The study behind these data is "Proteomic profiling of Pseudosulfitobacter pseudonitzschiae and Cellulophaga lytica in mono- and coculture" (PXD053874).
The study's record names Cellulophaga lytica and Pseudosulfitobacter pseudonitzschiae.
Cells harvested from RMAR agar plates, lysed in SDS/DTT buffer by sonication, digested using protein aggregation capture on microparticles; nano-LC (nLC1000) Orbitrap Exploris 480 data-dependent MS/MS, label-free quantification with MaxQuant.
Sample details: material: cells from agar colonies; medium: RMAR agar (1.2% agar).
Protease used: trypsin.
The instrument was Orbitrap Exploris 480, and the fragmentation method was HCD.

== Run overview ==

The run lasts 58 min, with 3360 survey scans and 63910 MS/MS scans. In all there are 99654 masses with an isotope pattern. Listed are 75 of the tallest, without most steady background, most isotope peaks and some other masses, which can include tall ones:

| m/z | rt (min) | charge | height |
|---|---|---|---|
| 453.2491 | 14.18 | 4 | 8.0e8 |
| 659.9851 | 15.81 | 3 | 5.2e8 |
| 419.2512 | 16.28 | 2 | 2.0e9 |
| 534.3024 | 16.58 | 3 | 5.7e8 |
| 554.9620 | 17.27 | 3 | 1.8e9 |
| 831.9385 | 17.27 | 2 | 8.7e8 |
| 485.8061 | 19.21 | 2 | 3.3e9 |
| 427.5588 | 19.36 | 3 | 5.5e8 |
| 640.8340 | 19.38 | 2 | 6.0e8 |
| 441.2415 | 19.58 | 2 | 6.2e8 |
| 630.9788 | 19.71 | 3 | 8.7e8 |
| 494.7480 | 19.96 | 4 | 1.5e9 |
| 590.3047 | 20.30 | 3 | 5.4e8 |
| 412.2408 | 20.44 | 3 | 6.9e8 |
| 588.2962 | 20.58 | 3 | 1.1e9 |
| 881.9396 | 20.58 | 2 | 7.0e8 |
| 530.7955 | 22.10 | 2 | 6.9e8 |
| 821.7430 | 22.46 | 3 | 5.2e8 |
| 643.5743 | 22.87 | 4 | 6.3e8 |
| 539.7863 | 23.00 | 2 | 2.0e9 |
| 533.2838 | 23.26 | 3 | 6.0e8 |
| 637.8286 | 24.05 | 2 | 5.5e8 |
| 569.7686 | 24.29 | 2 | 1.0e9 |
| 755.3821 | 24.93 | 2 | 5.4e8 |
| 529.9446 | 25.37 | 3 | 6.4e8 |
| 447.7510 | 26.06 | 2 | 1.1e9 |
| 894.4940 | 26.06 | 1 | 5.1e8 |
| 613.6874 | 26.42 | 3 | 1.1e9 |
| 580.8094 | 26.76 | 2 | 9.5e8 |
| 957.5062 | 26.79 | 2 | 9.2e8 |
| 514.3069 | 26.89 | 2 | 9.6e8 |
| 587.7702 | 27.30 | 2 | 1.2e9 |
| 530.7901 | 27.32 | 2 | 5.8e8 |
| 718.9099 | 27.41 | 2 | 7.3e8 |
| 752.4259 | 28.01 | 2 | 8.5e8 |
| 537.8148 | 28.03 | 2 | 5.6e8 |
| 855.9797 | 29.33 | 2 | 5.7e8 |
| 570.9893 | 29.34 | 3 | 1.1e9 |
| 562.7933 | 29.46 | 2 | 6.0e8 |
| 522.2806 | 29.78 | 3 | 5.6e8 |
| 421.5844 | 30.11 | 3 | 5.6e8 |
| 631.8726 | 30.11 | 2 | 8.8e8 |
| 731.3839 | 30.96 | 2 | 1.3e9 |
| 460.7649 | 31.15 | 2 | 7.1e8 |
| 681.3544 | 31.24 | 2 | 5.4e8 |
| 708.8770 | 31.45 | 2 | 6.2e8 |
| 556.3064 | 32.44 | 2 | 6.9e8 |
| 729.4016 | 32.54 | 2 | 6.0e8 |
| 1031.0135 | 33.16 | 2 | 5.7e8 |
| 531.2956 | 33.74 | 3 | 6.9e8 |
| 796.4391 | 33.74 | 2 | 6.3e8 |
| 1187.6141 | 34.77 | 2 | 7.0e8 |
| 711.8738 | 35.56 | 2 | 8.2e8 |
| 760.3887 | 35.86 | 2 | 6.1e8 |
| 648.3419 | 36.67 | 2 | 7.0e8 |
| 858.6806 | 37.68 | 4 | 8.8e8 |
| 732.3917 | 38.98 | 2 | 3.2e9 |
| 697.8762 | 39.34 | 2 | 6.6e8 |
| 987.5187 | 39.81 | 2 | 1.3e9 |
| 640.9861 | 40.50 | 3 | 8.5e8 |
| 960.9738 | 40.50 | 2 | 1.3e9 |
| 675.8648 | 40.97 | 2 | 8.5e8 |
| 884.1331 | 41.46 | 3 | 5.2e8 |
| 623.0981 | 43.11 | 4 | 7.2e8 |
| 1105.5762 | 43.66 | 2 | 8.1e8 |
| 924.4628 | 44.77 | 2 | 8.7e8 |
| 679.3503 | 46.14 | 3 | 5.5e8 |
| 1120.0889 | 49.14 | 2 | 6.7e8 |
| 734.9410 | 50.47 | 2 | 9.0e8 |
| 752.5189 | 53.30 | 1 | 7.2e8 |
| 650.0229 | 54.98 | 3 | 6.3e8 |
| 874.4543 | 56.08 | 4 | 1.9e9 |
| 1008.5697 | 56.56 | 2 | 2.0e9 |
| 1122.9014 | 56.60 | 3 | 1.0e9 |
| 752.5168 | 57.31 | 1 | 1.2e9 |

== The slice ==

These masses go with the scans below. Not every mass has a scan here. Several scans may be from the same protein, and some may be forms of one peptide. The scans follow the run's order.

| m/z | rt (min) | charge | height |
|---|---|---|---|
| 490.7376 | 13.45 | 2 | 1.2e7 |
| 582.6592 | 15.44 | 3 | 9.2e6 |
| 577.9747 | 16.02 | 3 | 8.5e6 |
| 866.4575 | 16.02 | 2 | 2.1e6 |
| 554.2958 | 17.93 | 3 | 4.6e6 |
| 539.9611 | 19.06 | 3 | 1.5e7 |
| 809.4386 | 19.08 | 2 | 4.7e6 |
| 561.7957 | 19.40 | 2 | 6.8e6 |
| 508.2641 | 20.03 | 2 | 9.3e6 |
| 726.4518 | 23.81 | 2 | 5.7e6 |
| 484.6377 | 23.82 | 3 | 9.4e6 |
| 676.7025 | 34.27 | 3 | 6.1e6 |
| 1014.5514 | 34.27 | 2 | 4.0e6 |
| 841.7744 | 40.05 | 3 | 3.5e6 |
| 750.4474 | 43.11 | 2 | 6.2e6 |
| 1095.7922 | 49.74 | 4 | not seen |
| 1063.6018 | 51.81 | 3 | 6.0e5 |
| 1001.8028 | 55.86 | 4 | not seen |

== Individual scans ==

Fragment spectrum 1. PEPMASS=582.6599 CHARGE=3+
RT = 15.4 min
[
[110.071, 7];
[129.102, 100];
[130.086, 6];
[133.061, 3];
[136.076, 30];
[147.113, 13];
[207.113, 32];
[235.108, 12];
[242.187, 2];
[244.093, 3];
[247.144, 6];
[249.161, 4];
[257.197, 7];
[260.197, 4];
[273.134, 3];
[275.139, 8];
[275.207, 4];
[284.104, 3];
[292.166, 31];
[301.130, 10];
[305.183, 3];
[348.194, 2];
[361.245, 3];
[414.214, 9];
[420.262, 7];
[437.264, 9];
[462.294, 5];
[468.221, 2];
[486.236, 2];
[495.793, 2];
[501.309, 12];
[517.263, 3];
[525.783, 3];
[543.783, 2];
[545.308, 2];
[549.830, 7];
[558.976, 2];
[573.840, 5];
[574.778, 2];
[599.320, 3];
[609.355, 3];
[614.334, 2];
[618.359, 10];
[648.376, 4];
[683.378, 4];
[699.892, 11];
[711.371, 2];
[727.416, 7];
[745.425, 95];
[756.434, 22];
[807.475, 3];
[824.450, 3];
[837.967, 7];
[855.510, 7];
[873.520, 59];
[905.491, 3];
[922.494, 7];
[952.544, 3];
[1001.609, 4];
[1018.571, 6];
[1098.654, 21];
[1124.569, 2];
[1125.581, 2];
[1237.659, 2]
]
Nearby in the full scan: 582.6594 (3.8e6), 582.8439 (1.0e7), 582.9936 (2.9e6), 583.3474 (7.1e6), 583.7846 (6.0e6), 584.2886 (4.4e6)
Matches:
  AYIYHPNKEEILKK: confident
Protein: NUDIX hydrolase (Celly_0568, F0RAL0)
Annotation:
| m/z | ion |
|---|---|
| 147.113 | y1 |
| 275.207 | y2 |
| 1001.609 | y8 |
| 501.309 | y8²⁺ |
| 1098.654 | y9 |
| 549.830 | y9²⁺ |
| 618.359 | y10²⁺ |
| 699.892 | y11²⁺ |
| 756.434 | y12²⁺ |
| 837.967 | y13²⁺ |
| 558.976 | y13³⁺ |
| 235.108 | b2 |
| 348.194 | b3 |
| 129.102 | y1-H2O |
| 130.086 | y1-NH3 |
| 257.197 | y2-H2O |
| 609.355 | y10-H2O²⁺ |
| 207.113 | a2 |
| 414.214 | internal IYH |
| 711.371 | internal PNKEEI |
| 110.071 | imm(H) |
| 136.076 | imm(Y) |
Further peaks fit a co-eluting peptide: YKKPWTTLK/2 at m/z 582.84, with y2 260.197, b2 292.166, y3 361.245, b3 420.262, y4 462.294, y5 648.376, y6 745.425, y7 873.520, b7 905.491, b8 1018.571

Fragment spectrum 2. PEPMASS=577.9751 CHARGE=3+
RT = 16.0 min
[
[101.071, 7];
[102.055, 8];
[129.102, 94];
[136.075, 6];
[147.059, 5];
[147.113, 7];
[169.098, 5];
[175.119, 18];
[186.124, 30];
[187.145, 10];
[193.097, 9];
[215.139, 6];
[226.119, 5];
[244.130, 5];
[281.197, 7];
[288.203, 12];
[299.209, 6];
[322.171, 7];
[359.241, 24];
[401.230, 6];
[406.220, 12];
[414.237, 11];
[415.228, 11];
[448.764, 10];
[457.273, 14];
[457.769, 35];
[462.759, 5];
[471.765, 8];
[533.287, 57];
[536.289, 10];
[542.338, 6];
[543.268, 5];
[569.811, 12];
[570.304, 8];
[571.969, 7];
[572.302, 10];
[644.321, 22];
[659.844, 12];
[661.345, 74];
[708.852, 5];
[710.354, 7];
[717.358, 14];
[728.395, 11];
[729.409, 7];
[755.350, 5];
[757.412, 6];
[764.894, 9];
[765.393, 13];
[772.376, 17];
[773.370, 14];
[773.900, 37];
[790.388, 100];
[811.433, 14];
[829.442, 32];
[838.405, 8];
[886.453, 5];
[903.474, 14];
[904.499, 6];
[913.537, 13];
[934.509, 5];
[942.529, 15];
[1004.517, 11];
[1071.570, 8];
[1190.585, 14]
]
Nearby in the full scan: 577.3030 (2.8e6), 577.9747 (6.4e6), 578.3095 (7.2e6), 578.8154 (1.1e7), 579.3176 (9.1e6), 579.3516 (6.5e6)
Matches:
  GKLDKGETIEQC[+71.0371]AIR: fairly confident
Protein: NUDIX hydrolase (Celly_0568, F0RAL0)
Annotation:
| m/z | ion |
|---|---|
| 175.119 | y1 |
| 288.203 | y2 |
| 359.241 | y3 |
| 533.287 | y4 |
| 661.345 | y5 |
| 790.388 | y6 |
| 903.474 | y7 |
| 1004.517 | y8 |
| 1190.585 | y10 |
| 659.844 | y11²⁺ |
| 717.358 | y12²⁺ |
| 773.900 | y13²⁺ |
| 186.124 | b2 |
| 299.209 | b3 |
| 414.237 | b4 |
| 728.395 | b7 |
| 829.442 | b8 |
| 415.228 | b8²⁺ |
| 942.529 | b9 |
| 471.765 | b9²⁺ |
| 1071.570 | b10 |
| 536.289 | b10²⁺ |
| 644.321 | y5-NH3 |
| 772.376 | y6-H2O |
| 773.370 | y6-NH3 |
| 886.453 | y7-NH3 |
| 764.894 | y13-H2O²⁺ |
| 765.393 | y13-NH3²⁺ |
| 169.098 | b2-NH3 |
| 281.197 | b3-H2O |
| 811.433 | b8-H2O |
| 406.220 | b8-H2O²⁺ |
| 462.759 | b9-H2O²⁺ |
| 571.969 | p-H2O³⁺ |
| 572.302 | p-NH3³⁺ |
| 187.145 | internal TI-CO |
| 215.139 | internal TI |
| 244.130 | internal DK |
| 101.071 | imm(Q) |
| 102.055 | imm(E) |

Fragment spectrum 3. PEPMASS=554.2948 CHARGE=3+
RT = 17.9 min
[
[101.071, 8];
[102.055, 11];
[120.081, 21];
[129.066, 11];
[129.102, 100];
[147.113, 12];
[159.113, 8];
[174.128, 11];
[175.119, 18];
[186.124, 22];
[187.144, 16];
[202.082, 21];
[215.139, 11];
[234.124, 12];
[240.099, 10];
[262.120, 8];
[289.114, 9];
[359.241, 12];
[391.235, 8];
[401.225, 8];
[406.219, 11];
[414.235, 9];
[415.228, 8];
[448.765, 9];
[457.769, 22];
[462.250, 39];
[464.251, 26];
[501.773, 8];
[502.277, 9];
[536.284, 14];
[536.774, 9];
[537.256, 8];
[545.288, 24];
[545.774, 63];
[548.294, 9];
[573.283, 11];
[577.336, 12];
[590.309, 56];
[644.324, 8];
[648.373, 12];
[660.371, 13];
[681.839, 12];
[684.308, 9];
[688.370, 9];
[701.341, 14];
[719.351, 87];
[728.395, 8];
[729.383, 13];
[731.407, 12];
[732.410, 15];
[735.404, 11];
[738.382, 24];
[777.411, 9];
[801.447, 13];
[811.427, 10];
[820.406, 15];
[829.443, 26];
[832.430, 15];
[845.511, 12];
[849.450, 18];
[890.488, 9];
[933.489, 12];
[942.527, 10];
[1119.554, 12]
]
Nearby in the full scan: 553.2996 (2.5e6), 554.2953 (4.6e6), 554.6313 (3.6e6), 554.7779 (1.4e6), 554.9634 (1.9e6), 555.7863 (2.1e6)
Relative to scan 2, the neutral mass is about 71.04 Da lighter. Recurring here: that scan's b4, b7, b8, b8²⁺, b9, b10²⁺, y1 and y3. Moved by the same mass: scan 2's y4 to 462.250, y5 to 590.309, y6 to 719.351, y7 to 832.430, y8 to 933.489.
Matches:
  GKLDKGETIEQCAIR: fairly confident
Protein: NUDIX hydrolase (Celly_0568, F0RAL0)
Annotation:
| m/z | ion |
|---|---|
| 175.119 | y1 |
| 359.241 | y3 |
| 462.250 | y4 |
| 590.309 | y5 |
| 719.351 | y6 |
| 832.430 | y7 |
| 933.489 | y8 |
| 1119.554 | y10 |
| 681.839 | y12²⁺ |
| 738.382 | y13²⁺ |
| 186.124 | b2 |
| 414.235 | b4 |
| 728.395 | b7 |
| 829.443 | b8 |
| 415.228 | b8²⁺ |
| 942.527 | b9 |
| 536.284 | b10²⁺ |
| 573.283 | y5-NH3 |
| 701.341 | y6-H2O |
| 729.383 | y13-H2O²⁺ |
| 811.427 | b8-H2O |
| 406.219 | b8-H2O²⁺ |
| 801.447 | a8 |
| 548.294 | p-H2O³⁺ |
| 187.144 | internal TI-CO |
| 215.139 | internal TI |
| 101.071 | imm(Q) |
| 102.055 | imm(E) |

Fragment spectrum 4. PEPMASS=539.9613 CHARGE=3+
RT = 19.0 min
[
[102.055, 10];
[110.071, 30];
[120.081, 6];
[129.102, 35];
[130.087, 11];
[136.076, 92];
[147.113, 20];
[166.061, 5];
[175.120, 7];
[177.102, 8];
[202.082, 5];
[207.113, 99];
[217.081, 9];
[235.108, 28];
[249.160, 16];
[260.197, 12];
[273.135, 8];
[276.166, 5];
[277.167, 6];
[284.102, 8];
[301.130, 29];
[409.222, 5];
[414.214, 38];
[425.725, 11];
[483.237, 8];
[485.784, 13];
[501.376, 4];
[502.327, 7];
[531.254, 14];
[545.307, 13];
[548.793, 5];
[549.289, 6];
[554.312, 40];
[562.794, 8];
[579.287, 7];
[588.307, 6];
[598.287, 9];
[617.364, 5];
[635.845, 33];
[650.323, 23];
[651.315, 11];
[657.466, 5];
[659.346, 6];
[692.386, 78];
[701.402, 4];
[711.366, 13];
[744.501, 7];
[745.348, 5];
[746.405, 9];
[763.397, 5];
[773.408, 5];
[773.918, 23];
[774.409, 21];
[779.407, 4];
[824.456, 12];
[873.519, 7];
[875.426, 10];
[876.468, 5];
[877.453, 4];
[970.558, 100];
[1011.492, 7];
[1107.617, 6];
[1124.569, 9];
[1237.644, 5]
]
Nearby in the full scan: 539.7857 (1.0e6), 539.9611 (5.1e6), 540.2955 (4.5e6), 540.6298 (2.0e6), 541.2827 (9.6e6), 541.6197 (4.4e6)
Relative to scan 1, this peptide measures about 128.10 Da lighter. The peaks in common include that scan's b2 and y1. Moved by the same mass, divided by the ion's charge: that scan's y9 to 970.558 (y8 here), y9²⁺ to 485.784 (y8²⁺ here), y10²⁺ to 554.312 (y9²⁺ here), y11²⁺ to 635.845 (y10²⁺ here), y12²⁺ to 692.386 (y11²⁺ here).
Matches:
  AYIYHPNKEEILK: confident
Protein: NUDIX hydrolase (Celly_0568, F0RAL0)
Annotation:
| m/z | ion |
|---|---|
| 147.113 | y1 |
| 260.197 | y2 |
| 502.327 | y4 |
| 970.558 | y8 |
| 485.784 | y8²⁺ |
| 1107.617 | y9 |
| 554.312 | y9²⁺ |
| 635.845 | y10²⁺ |
| 692.386 | y11²⁺ |
| 773.918 | y12²⁺ |
| 235.108 | b2 |
| 129.102 | y1-H2O |
| 130.087 | y1-NH3 |
| 545.307 | y9-H2O²⁺ |
| 207.113 | a2 |
| 273.135 | internal YH-CO |
| 301.130 | internal YH |
| 414.214 | internal IYH |
| 598.287 | internal PNKEE |
| 711.366 | internal PNKEEI |
| 102.055 | imm(E) |
| 110.071 | imm(H) |
| 136.076 | imm(Y) |

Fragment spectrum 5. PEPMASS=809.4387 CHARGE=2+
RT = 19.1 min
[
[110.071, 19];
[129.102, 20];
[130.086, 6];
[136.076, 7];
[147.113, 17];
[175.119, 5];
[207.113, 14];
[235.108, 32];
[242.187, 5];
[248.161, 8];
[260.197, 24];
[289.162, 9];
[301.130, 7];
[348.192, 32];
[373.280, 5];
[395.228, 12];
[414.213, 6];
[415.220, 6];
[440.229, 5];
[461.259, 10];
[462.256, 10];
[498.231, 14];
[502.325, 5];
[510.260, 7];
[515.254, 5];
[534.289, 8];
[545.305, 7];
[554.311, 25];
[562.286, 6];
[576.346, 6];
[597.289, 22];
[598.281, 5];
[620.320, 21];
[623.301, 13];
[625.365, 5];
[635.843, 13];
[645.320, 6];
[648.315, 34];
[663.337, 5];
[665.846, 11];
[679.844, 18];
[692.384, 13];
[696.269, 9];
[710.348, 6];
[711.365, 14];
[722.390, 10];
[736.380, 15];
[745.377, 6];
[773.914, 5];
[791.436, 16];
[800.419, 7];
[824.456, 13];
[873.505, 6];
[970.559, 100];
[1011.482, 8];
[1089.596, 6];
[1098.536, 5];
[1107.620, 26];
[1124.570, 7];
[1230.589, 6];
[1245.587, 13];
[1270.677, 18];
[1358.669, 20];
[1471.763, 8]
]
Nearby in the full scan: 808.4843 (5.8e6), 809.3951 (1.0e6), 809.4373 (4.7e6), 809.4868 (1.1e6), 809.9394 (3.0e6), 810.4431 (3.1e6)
Same neutral mass as scan 4, in a different charge state and at about the same time. Shared peaks include that scan's y2, y4, y8, y9, y9²⁺, y10²⁺, y11²⁺ and y12²⁺.
Matches:
  AYIYHPNKEEILK: confident
Protein: NUDIX hydrolase (Celly_0568, F0RAL0)
Annotation:
| m/z | ion |
|---|---|
| 147.113 | y1 |
| 260.197 | y2 |
| 373.280 | y3 |
| 502.325 | y4 |
| 873.505 | y7 |
| 970.559 | y8 |
| 1107.620 | y9 |
| 554.311 | y9²⁺ |
| 1270.677 | y10 |
| 635.843 | y10²⁺ |
| 692.384 | y11²⁺ |
| 773.914 | y12²⁺ |
| 235.108 | b2 |
| 348.192 | b3 |
| 648.315 | b5 |
| 745.377 | b6 |
| 1245.587 | b10 |
| 623.301 | b10²⁺ |
| 1358.669 | b11 |
| 679.844 | b11²⁺ |
| 1471.763 | b12 |
| 736.380 | b12²⁺ |
| 129.102 | y1-H2O |
| 130.086 | y1-NH3 |
| 242.187 | y2-H2O |
| 1089.596 | y9-H2O |
| 545.305 | y9-H2O²⁺ |
| 1098.536 | b9-H2O |
| 207.113 | a2 |
| 620.320 | a5 |
| 800.419 | p-H2O²⁺ |
| 301.130 | internal YH |
| 414.213 | internal IYH |
| 598.281 | internal PNKEE |
| 711.365 | internal PNKEEI |
| 110.071 | imm(H) |
| 136.076 | imm(Y) |

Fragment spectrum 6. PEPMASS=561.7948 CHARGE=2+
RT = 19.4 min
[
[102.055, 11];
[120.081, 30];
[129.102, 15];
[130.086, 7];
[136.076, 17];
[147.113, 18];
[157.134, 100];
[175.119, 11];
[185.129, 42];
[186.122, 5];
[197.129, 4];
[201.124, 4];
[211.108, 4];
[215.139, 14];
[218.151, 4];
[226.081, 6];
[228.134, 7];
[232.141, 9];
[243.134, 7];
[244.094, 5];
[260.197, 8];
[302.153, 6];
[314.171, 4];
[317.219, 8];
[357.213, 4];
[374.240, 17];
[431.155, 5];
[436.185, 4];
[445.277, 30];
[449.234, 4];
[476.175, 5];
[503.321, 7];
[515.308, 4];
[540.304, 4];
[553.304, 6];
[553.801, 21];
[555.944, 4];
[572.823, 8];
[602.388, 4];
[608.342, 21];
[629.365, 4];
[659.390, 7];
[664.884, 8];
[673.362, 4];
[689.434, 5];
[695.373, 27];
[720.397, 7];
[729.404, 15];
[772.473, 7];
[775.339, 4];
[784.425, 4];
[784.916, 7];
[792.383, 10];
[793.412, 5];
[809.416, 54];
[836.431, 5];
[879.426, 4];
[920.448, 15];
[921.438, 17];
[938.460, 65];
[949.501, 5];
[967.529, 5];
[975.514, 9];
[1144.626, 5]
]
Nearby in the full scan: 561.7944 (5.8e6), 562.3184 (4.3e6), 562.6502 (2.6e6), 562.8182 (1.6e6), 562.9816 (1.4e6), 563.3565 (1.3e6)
Matches:
  ALENSYANIK: confident
Protein: NUDIX hydrolase (Celly_0568, F0RAL0)
Annotation:
| m/z | ion |
|---|---|
| 147.113 | y1 |
| 260.197 | y2 |
| 374.240 | y3 |
| 445.277 | y4 |
| 608.342 | y5 |
| 695.373 | y6 |
| 809.416 | y7 |
| 938.460 | y8 |
| 185.129 | b2 |
| 314.171 | b3 |
| 129.102 | y1-H2O |
| 130.086 | y1-NH3 |
| 357.213 | y3-NH3 |
| 792.383 | y7-NH3 |
| 920.448 | y8-H2O |
| 921.438 | y8-NH3 |
| 157.134 | a2 |
| 215.139 | internal LE-CO |
| 226.081 | internal EN-H2O |
| 228.134 | internal NI |
| 243.134 | internal LE |
| 244.094 | internal EN |
| 436.185 | internal NSYA |
| 102.055 | imm(E) |
| 136.076 | imm(Y) |

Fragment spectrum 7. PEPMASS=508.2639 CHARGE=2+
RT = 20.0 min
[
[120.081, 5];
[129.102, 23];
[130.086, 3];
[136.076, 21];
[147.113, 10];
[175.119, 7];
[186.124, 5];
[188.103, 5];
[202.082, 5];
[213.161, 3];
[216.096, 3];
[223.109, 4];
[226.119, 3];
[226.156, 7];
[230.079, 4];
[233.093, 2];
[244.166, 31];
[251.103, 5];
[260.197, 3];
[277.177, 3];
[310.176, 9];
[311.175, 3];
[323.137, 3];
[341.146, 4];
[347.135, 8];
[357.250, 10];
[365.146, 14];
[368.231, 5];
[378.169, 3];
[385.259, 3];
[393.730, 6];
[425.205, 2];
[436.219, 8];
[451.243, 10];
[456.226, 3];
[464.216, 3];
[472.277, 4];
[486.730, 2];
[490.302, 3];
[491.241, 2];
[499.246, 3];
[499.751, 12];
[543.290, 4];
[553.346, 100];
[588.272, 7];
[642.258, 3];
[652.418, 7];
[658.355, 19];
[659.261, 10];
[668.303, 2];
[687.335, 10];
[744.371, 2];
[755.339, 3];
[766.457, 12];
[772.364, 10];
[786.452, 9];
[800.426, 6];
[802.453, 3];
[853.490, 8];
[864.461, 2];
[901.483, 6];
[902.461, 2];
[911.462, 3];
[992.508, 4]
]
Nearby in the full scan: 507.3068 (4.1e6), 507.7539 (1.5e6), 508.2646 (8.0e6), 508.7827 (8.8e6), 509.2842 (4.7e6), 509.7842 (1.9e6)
Matches:
  NDKWDLPK: confident
Protein: NUDIX hydrolase (Celly_0568, F0RAL0)
Annotation:
| m/z | ion |
|---|---|
| 147.113 | y1 |
| 244.166 | y2 |
| 357.250 | y3 |
| 472.277 | y4 |
| 658.355 | y5 |
| 786.452 | y6 |
| 393.730 | y6²⁺ |
| 901.483 | y7 |
| 451.243 | y7²⁺ |
| 230.079 | b2 |
| 772.364 | b6 |
| 129.102 | y1-H2O |
| 130.086 | y1-NH3 |
| 226.156 | y2-H2O |
| 341.146 | b3-NH3 |
| 642.258 | b5-NH3 |
| 755.339 | b6-NH3 |
| 378.169 | b6-NH3²⁺ |
| 202.082 | a2 |
| 744.371 | a6 |
| 499.751 | p-NH3²⁺ |
| 543.290 | internal KWDL |
Further peaks fit a co-eluting peptide: YSNVPAPLR/2 at m/z 508.78, with y1 175.119, b2 251.103, b3 365.146, y3 385.259, b4 464.216, y5 553.346, y6 652.418, y7 766.457, y8 853.490

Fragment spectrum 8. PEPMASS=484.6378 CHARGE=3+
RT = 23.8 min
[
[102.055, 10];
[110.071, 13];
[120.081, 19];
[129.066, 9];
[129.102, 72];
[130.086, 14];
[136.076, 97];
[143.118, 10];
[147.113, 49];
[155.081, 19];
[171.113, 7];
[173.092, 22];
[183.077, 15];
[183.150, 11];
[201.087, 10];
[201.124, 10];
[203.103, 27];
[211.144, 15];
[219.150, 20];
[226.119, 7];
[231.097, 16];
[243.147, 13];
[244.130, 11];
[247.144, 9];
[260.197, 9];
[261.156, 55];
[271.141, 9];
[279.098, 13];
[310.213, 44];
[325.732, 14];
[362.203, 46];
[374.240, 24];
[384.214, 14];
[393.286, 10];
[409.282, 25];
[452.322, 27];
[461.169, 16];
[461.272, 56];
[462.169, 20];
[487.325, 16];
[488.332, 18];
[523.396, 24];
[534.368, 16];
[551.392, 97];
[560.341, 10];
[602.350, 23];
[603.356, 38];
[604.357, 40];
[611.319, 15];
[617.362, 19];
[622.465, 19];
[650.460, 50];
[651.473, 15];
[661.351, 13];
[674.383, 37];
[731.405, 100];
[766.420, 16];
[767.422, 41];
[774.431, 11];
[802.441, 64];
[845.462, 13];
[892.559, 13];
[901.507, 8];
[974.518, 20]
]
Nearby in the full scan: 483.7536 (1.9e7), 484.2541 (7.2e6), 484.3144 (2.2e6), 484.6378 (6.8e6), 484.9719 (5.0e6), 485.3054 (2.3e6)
Matches:
  KIPIVVAGGGVVTNK: confident
Protein: NUDIX hydrolase (Celly_0568, F0RAL0)
Annotation:
| m/z | ion |
|---|---|
| 147.113 | y1 |
| 261.156 | y2 |
| 362.203 | y3 |
| 461.272 | y4 |
| 560.341 | y5 |
| 617.362 | y6 |
| 674.383 | y7 |
| 731.405 | y8 |
| 802.441 | y9 |
| 901.507 | y10 |
| 452.322 | b4 |
| 551.392 | b5 |
| 650.460 | b6 |
| 325.732 | b6²⁺ |
| 892.559 | b10 |
| 129.102 | y1-H2O |
| 130.086 | y1-NH3 |
| 243.147 | y2-H2O |
| 244.130 | y2-NH3 |
| 173.092 | y3-NH3²⁺ |
| 534.368 | b5-NH3 |
| 523.396 | a5 |
| 622.465 | a6 |
| 129.066 | internal AG |
| 143.118 | internal VA-CO |
| 171.113 | internal VA |
| 183.150 | internal IP-CO |
| 201.124 | internal VT |
| 211.144 | internal IP |
| 271.141 | internal GGGV |
| 310.213 | internal PIV |
| 409.282 | internal PIVV |

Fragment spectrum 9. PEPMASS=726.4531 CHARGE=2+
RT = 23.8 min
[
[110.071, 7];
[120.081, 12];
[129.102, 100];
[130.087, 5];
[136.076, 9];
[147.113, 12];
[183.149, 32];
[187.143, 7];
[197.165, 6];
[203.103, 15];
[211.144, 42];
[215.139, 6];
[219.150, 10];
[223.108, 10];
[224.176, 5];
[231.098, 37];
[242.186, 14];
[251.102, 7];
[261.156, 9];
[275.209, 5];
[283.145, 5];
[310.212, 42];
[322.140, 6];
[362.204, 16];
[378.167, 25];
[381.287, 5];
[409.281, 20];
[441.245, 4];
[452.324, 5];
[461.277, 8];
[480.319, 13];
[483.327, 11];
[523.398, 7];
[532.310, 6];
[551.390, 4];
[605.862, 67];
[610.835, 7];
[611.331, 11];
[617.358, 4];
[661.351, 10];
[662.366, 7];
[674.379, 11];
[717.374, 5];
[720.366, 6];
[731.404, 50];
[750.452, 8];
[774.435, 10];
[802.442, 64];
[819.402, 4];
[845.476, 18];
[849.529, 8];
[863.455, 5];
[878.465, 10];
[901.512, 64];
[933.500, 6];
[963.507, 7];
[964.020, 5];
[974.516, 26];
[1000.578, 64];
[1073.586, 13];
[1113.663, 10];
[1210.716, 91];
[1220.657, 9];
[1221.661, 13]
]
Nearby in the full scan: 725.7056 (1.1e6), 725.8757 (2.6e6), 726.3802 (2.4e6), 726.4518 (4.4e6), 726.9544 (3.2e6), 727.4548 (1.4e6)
The same neutral mass as scan 8, in a different charge state and at about the same time. Shared peaks include scan 8's y2, y3, y4, y6, y7, y8, y9 and y10.
Matches:
  KIPIVVAGGGVVTNK: confident
Protein: NUDIX hydrolase (Celly_0568, F0RAL0)
Annotation:
| m/z | ion |
|---|---|
| 147.113 | y1 |
| 261.156 | y2 |
| 362.204 | y3 |
| 461.277 | y4 |
| 617.358 | y6 |
| 674.379 | y7 |
| 731.404 | y8 |
| 802.442 | y9 |
| 901.512 | y10 |
| 1000.578 | y11 |
| 1113.663 | y12 |
| 1210.716 | y13 |
| 605.862 | y13²⁺ |
| 242.186 | b2 |
| 452.324 | b4 |
| 551.390 | b5 |
| 129.102 | y1-H2O |
| 130.087 | y1-NH3 |
| 224.176 | b2-H2O |
| 523.398 | a5 |
| 183.149 | internal IP-CO |
| 211.144 | internal IP |
| 310.212 | internal PIV |
| 409.281 | internal PIVV |
| 480.319 | internal PIVVA |

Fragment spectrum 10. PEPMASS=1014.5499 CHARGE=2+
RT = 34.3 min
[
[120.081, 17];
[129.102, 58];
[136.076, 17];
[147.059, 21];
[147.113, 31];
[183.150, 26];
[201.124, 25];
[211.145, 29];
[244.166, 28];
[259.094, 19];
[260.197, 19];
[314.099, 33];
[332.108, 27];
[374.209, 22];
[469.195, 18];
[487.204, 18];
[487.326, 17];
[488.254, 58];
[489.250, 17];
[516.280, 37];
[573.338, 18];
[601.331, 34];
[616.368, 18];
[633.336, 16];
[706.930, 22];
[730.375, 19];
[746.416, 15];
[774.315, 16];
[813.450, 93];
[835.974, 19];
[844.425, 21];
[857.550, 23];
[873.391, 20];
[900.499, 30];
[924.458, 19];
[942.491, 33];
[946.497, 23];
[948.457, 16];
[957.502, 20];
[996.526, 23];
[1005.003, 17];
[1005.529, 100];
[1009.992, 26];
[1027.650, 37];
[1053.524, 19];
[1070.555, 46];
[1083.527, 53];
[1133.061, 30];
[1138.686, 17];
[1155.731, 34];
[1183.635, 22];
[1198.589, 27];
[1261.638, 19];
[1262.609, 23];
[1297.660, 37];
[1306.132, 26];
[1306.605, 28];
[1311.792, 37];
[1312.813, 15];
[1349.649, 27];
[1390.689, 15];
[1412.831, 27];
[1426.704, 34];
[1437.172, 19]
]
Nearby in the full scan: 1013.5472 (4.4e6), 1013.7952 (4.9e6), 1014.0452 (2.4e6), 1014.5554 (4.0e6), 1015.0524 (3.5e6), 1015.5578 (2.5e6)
Matches:
  EVEEETGVQGLKIENLLK: confident
Protein: NUDIX hydrolase (Celly_0568, F0RAL0)
Annotation:
| m/z | ion |
|---|---|
| 147.113 | y1 |
| 260.197 | y2 |
| 487.326 | y4 |
| 616.368 | y5 |
| 857.550 | y7 |
| 1027.650 | y9 |
| 1155.731 | y10 |
| 1311.792 | y12 |
| 1412.831 | y13 |
| 706.930 | y13²⁺ |
| 835.974 | y15²⁺ |
| 900.499 | y16²⁺ |
| 487.204 | b4 |
| 774.315 | b7 |
| 873.391 | b8 |
| 129.102 | y1-H2O |
| 1138.686 | y10-NH3 |
| 469.195 | b4-H2O |
| 201.124 | a2 |
| 1005.529 | p-H2O²⁺ |

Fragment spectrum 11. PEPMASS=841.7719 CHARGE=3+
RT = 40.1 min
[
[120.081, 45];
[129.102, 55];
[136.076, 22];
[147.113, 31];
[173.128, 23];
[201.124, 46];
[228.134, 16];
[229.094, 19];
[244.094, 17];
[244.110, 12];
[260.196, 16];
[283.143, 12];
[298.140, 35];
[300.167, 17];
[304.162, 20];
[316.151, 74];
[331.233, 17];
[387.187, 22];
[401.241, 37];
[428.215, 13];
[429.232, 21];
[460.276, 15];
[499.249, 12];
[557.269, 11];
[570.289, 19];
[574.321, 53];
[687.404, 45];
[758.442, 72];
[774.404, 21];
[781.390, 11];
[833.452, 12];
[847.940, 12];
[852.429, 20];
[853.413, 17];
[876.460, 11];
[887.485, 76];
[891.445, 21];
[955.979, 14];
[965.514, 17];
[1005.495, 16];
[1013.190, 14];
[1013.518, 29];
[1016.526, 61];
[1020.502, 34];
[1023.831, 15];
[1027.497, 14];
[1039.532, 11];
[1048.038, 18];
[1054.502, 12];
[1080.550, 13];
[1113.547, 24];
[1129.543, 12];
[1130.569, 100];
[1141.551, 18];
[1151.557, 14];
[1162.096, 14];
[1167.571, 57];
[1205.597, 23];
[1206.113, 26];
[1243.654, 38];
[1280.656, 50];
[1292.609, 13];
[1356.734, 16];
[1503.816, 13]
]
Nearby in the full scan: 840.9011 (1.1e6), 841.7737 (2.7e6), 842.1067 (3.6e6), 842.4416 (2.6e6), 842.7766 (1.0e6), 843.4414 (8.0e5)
Matches:
  LSDIADNKYFLLNEEAINEAIK: confident
Protein: NUDIX hydrolase (Celly_0568, F0RAL0)
Annotation:
| m/z | ion |
|---|---|
| 147.113 | y1 |
| 260.196 | y2 |
| 331.233 | y3 |
| 460.276 | y4 |
| 574.321 | y5 |
| 687.404 | y6 |
| 758.442 | y7 |
| 887.485 | y8 |
| 1016.526 | y9 |
| 1130.569 | y10 |
| 1243.654 | y11 |
| 1356.734 | y12 |
| 1503.816 | y13 |
| 1048.038 | y18²⁺ |
| 1162.096 | y20²⁺ |
| 201.124 | b2 |
| 316.151 | b3 |
| 429.232 | b4 |
| 1020.502 | b9 |
| 1167.571 | b10 |
| 1280.656 | b11 |
| 129.102 | y1-H2O |
| 1113.547 | y10-NH3 |
| 557.269 | y10-NH3²⁺ |
| 1039.532 | y18-NH3²⁺ |
| 298.140 | b3-H2O |
| 173.128 | a2 |
| 401.241 | a4 |
| 228.134 | internal LN |
| 244.094 | internal NE |
| 387.187 | internal SDIA |
| 428.215 | internal EAIN |
| 120.081 | imm(F) |
| 136.076 | imm(Y) |

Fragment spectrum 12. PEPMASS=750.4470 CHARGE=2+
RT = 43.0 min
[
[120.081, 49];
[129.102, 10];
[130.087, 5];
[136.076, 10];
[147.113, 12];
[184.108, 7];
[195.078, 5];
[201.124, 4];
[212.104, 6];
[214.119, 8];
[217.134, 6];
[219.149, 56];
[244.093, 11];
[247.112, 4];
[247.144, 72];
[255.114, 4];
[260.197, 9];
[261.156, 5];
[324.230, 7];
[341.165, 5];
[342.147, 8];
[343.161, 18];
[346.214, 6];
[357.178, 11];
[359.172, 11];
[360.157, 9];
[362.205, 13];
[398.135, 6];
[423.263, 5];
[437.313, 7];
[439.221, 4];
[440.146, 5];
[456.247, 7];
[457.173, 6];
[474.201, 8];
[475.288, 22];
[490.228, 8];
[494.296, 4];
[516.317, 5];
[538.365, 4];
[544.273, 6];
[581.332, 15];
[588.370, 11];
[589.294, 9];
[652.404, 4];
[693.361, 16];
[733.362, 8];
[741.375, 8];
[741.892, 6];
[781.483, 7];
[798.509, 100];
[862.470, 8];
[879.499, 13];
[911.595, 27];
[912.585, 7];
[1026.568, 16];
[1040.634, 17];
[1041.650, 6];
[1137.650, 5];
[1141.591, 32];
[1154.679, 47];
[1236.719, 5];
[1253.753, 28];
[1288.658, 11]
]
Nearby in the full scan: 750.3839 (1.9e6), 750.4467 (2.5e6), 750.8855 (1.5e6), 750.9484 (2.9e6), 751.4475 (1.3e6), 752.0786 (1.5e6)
Matches:
  VFVNELPLILTNK: confident
Protein: NUDIX hydrolase (Celly_0568, F0RAL0)
Annotation:
| m/z | ion |
|---|---|
| 147.113 | y1 |
| 261.156 | y2 |
| 362.205 | y3 |
| 475.288 | y4 |
| 588.370 | y5 |
| 798.509 | y7 |
| 911.595 | y8 |
| 1040.634 | y9 |
| 1154.679 | y10 |
| 1253.753 | y11 |
| 247.144 | b2 |
| 346.214 | b3 |
| 589.294 | b5 |
| 129.102 | y1-H2O |
| 130.087 | y1-NH3 |
| 781.483 | y7-NH3 |
| 1137.650 | y10-NH3 |
| 1236.719 | y11-NH3 |
| 219.149 | a2 |
| 214.119 | internal VN |
| 244.093 | internal NE |
| 324.230 | internal LPL |
| 343.161 | internal VNE |
| 357.178 | internal NEL |
| 437.313 | internal LPLI |
| 456.247 | internal VNEL |
| 490.228 | internal FVNE |
| 538.365 | internal PLILT |
| 652.404 | internal PLILTN |
| 120.081 | imm(F) |
Further peaks fit a co-eluting peptide: NPFDFQGISAYIK/2 at m/z 750.38, with b2 212.104, y2 260.197, b3 359.172, y3 423.263, b4 474.201, y4 494.296, y5 581.332, y8 879.499, y9 1026.568, y10 1141.591, y11 1288.658

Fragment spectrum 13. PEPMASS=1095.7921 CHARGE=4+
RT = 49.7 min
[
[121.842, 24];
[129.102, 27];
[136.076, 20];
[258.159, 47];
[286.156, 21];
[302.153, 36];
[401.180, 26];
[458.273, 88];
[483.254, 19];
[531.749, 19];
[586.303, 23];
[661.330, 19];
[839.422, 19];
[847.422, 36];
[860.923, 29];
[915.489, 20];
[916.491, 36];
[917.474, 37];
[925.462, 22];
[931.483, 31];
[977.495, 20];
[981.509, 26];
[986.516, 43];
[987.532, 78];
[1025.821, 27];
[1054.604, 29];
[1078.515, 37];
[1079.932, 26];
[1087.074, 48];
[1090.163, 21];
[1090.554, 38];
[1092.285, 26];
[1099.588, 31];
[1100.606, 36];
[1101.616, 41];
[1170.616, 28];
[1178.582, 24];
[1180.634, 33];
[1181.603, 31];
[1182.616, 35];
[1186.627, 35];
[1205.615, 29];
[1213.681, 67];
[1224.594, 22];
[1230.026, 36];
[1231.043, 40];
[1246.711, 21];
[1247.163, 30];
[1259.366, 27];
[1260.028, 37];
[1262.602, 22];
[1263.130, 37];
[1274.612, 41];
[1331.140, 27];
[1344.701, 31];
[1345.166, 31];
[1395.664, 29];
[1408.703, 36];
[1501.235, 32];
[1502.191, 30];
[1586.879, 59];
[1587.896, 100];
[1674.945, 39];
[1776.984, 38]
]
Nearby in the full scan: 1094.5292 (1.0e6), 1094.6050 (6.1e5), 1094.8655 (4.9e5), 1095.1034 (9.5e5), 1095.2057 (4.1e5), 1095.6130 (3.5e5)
Matches: not identified

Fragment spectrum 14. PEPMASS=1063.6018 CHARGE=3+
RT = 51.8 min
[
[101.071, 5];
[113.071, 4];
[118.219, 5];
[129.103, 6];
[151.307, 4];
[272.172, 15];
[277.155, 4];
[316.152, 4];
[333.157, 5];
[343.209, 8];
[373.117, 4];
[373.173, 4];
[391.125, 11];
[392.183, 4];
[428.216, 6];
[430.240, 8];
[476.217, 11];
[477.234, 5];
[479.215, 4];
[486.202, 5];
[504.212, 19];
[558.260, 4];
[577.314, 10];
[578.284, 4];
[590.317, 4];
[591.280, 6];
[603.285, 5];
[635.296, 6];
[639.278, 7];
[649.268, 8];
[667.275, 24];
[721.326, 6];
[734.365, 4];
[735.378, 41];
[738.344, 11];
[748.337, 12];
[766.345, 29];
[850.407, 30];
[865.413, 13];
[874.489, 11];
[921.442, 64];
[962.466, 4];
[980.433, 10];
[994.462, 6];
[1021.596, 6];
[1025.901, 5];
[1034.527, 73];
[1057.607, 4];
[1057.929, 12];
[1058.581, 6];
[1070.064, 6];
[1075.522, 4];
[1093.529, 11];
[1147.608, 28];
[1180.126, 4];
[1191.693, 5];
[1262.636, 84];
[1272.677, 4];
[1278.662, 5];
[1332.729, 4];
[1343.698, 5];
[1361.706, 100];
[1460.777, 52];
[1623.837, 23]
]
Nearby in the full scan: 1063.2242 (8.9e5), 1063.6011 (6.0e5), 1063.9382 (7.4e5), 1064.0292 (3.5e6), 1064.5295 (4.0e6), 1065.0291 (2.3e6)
Matches: not identified
Several fragments fit a peptide of similar m/z: GM(ox)SDLFVVDIIADGTFSAPR/2 at m/z 1064.02, with y2 272.172, y3 343.209, y4 430.240, b6 667.275, y7 735.378, b7 766.345, y8 850.407, b8 865.413, y9 921.442, b9 980.433, y10 1034.527, b10 1093.529, y11 1147.608, y12 1262.636, y13 1361.706, y14 1460.777

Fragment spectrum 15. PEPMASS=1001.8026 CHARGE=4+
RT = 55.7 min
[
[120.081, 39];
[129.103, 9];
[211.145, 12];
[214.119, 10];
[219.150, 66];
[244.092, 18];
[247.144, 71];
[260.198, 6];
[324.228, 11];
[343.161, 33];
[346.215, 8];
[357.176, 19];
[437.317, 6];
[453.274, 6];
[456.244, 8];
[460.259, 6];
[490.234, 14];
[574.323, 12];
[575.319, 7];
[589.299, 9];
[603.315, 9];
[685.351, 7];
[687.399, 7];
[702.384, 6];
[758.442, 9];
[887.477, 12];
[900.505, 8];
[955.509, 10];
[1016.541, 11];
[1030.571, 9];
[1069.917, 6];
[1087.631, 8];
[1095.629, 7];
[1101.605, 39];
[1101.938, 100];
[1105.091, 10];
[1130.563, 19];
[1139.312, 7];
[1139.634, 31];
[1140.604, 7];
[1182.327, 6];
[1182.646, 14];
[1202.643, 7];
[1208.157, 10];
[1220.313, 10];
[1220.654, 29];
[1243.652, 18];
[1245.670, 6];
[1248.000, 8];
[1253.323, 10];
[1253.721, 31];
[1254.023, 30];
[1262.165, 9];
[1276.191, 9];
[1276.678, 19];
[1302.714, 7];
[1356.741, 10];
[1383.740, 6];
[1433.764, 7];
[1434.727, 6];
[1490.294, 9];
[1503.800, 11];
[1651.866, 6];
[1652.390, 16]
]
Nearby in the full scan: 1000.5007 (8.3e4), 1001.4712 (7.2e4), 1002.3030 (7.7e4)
Against scan 11, this peptide measures about 1480.89 Da heavier. Recurring here: scan 11's y6, y7, y8, y9, y10, y11, y12 and y13.
Matches:
  VFVNELPLILTNKLSDIADNKYFLLNEEAINEAIK: confident
Protein: NUDIX hydrolase (Celly_0568, F0RAL0)
Annotation:
| m/z | ion |
|---|---|
| 260.198 | y2 |
| 574.323 | y5 |
| 687.399 | y6 |
| 758.442 | y7 |
| 887.477 | y8 |
| 1016.541 | y9 |
| 1130.563 | y10 |
| 1243.652 | y11 |
| 1356.741 | y12 |
| 1503.800 | y13 |
| 1262.165 | y22²⁺ |
| 1433.764 | y25²⁺ |
| 1490.294 | y26²⁺ |
| 1651.866 | y29²⁺ |
| 1101.605 | y29³⁺ |
| 1139.312 | y30³⁺ |
| 1182.327 | y31³⁺ |
| 1220.313 | y32³⁺ |
| 1253.323 | y33³⁺ |
| 247.144 | b2 |
| 346.215 | b3 |
| 460.259 | b4 |
| 589.299 | b5 |
| 702.384 | b6 |
| 129.103 | y1-H2O |
| 685.351 | b6-NH3 |
| 219.150 | a2 |
| 211.145 | internal LP |
| 214.119 | internal VN |
| 244.092 | internal NE |
| 324.228 | internal LPL |
| 343.161 | internal VNE |
| 357.176 | internal NEL |
| 437.317 | internal LPLI |
| 453.274 | internal ELPL |
| 456.244 | internal VNEL |
| 490.234 | internal FVNE |
| 120.081 | imm(F) |
| 1101.938 | y29³⁺ isotope |
| 1220.654 | y32³⁺ isotope |

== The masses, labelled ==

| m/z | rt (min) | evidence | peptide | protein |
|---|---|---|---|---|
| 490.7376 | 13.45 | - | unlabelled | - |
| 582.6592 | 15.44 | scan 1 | AYIYHPNKEEILKK | NUDIX hydrolase (F0RAL0) |
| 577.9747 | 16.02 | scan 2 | GKLDKGETIEQC[+71.0371]AIR | NUDIX hydrolase (F0RAL0) |
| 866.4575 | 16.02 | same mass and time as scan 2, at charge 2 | GKLDKGETIEQC[+71.0371]AIR | NUDIX hydrolase (F0RAL0) |
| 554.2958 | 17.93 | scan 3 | GKLDKGETIEQCAIR | NUDIX hydrolase (F0RAL0) |
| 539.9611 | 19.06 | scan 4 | AYIYHPNKEEILK | NUDIX hydrolase (F0RAL0) |
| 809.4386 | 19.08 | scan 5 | AYIYHPNKEEILK | NUDIX hydrolase (F0RAL0) |
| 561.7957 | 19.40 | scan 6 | ALENSYANIK | NUDIX hydrolase (F0RAL0) |
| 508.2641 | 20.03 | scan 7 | NDKWDLPK | NUDIX hydrolase (F0RAL0) |
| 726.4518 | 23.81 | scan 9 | KIPIVVAGGGVVTNK | NUDIX hydrolase (F0RAL0) |
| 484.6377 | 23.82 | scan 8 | KIPIVVAGGGVVTNK | NUDIX hydrolase (F0RAL0) |
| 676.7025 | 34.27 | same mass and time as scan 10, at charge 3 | EVEEETGVQGLKIENLLK | NUDIX hydrolase (F0RAL0) |
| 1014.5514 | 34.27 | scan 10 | EVEEETGVQGLKIENLLK | NUDIX hydrolase (F0RAL0) |
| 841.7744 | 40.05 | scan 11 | LSDIADNKYFLLNEEAINEAIK | NUDIX hydrolase (F0RAL0) |
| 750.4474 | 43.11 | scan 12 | VFVNELPLILTNK | NUDIX hydrolase (F0RAL0) |
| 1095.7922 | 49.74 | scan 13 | unlabelled | - |
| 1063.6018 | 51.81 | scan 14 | unlabelled | - |
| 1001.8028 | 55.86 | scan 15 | VFVNELPLILTNKLSDIADNKYFLLNEEAINEAIK | NUDIX hydrolase (F0RAL0) |

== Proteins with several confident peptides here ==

- Scans 1, 2, 3, 4, 5, 6, 7, 8, 9, 10, 11, 12 and 15: 10 peptides of NUDIX hydrolase (Celly_0568, F0RAL0). These scans cover residues 4-38, 48-61, 65-79, 89-129 and 181-190 of its 195 residues.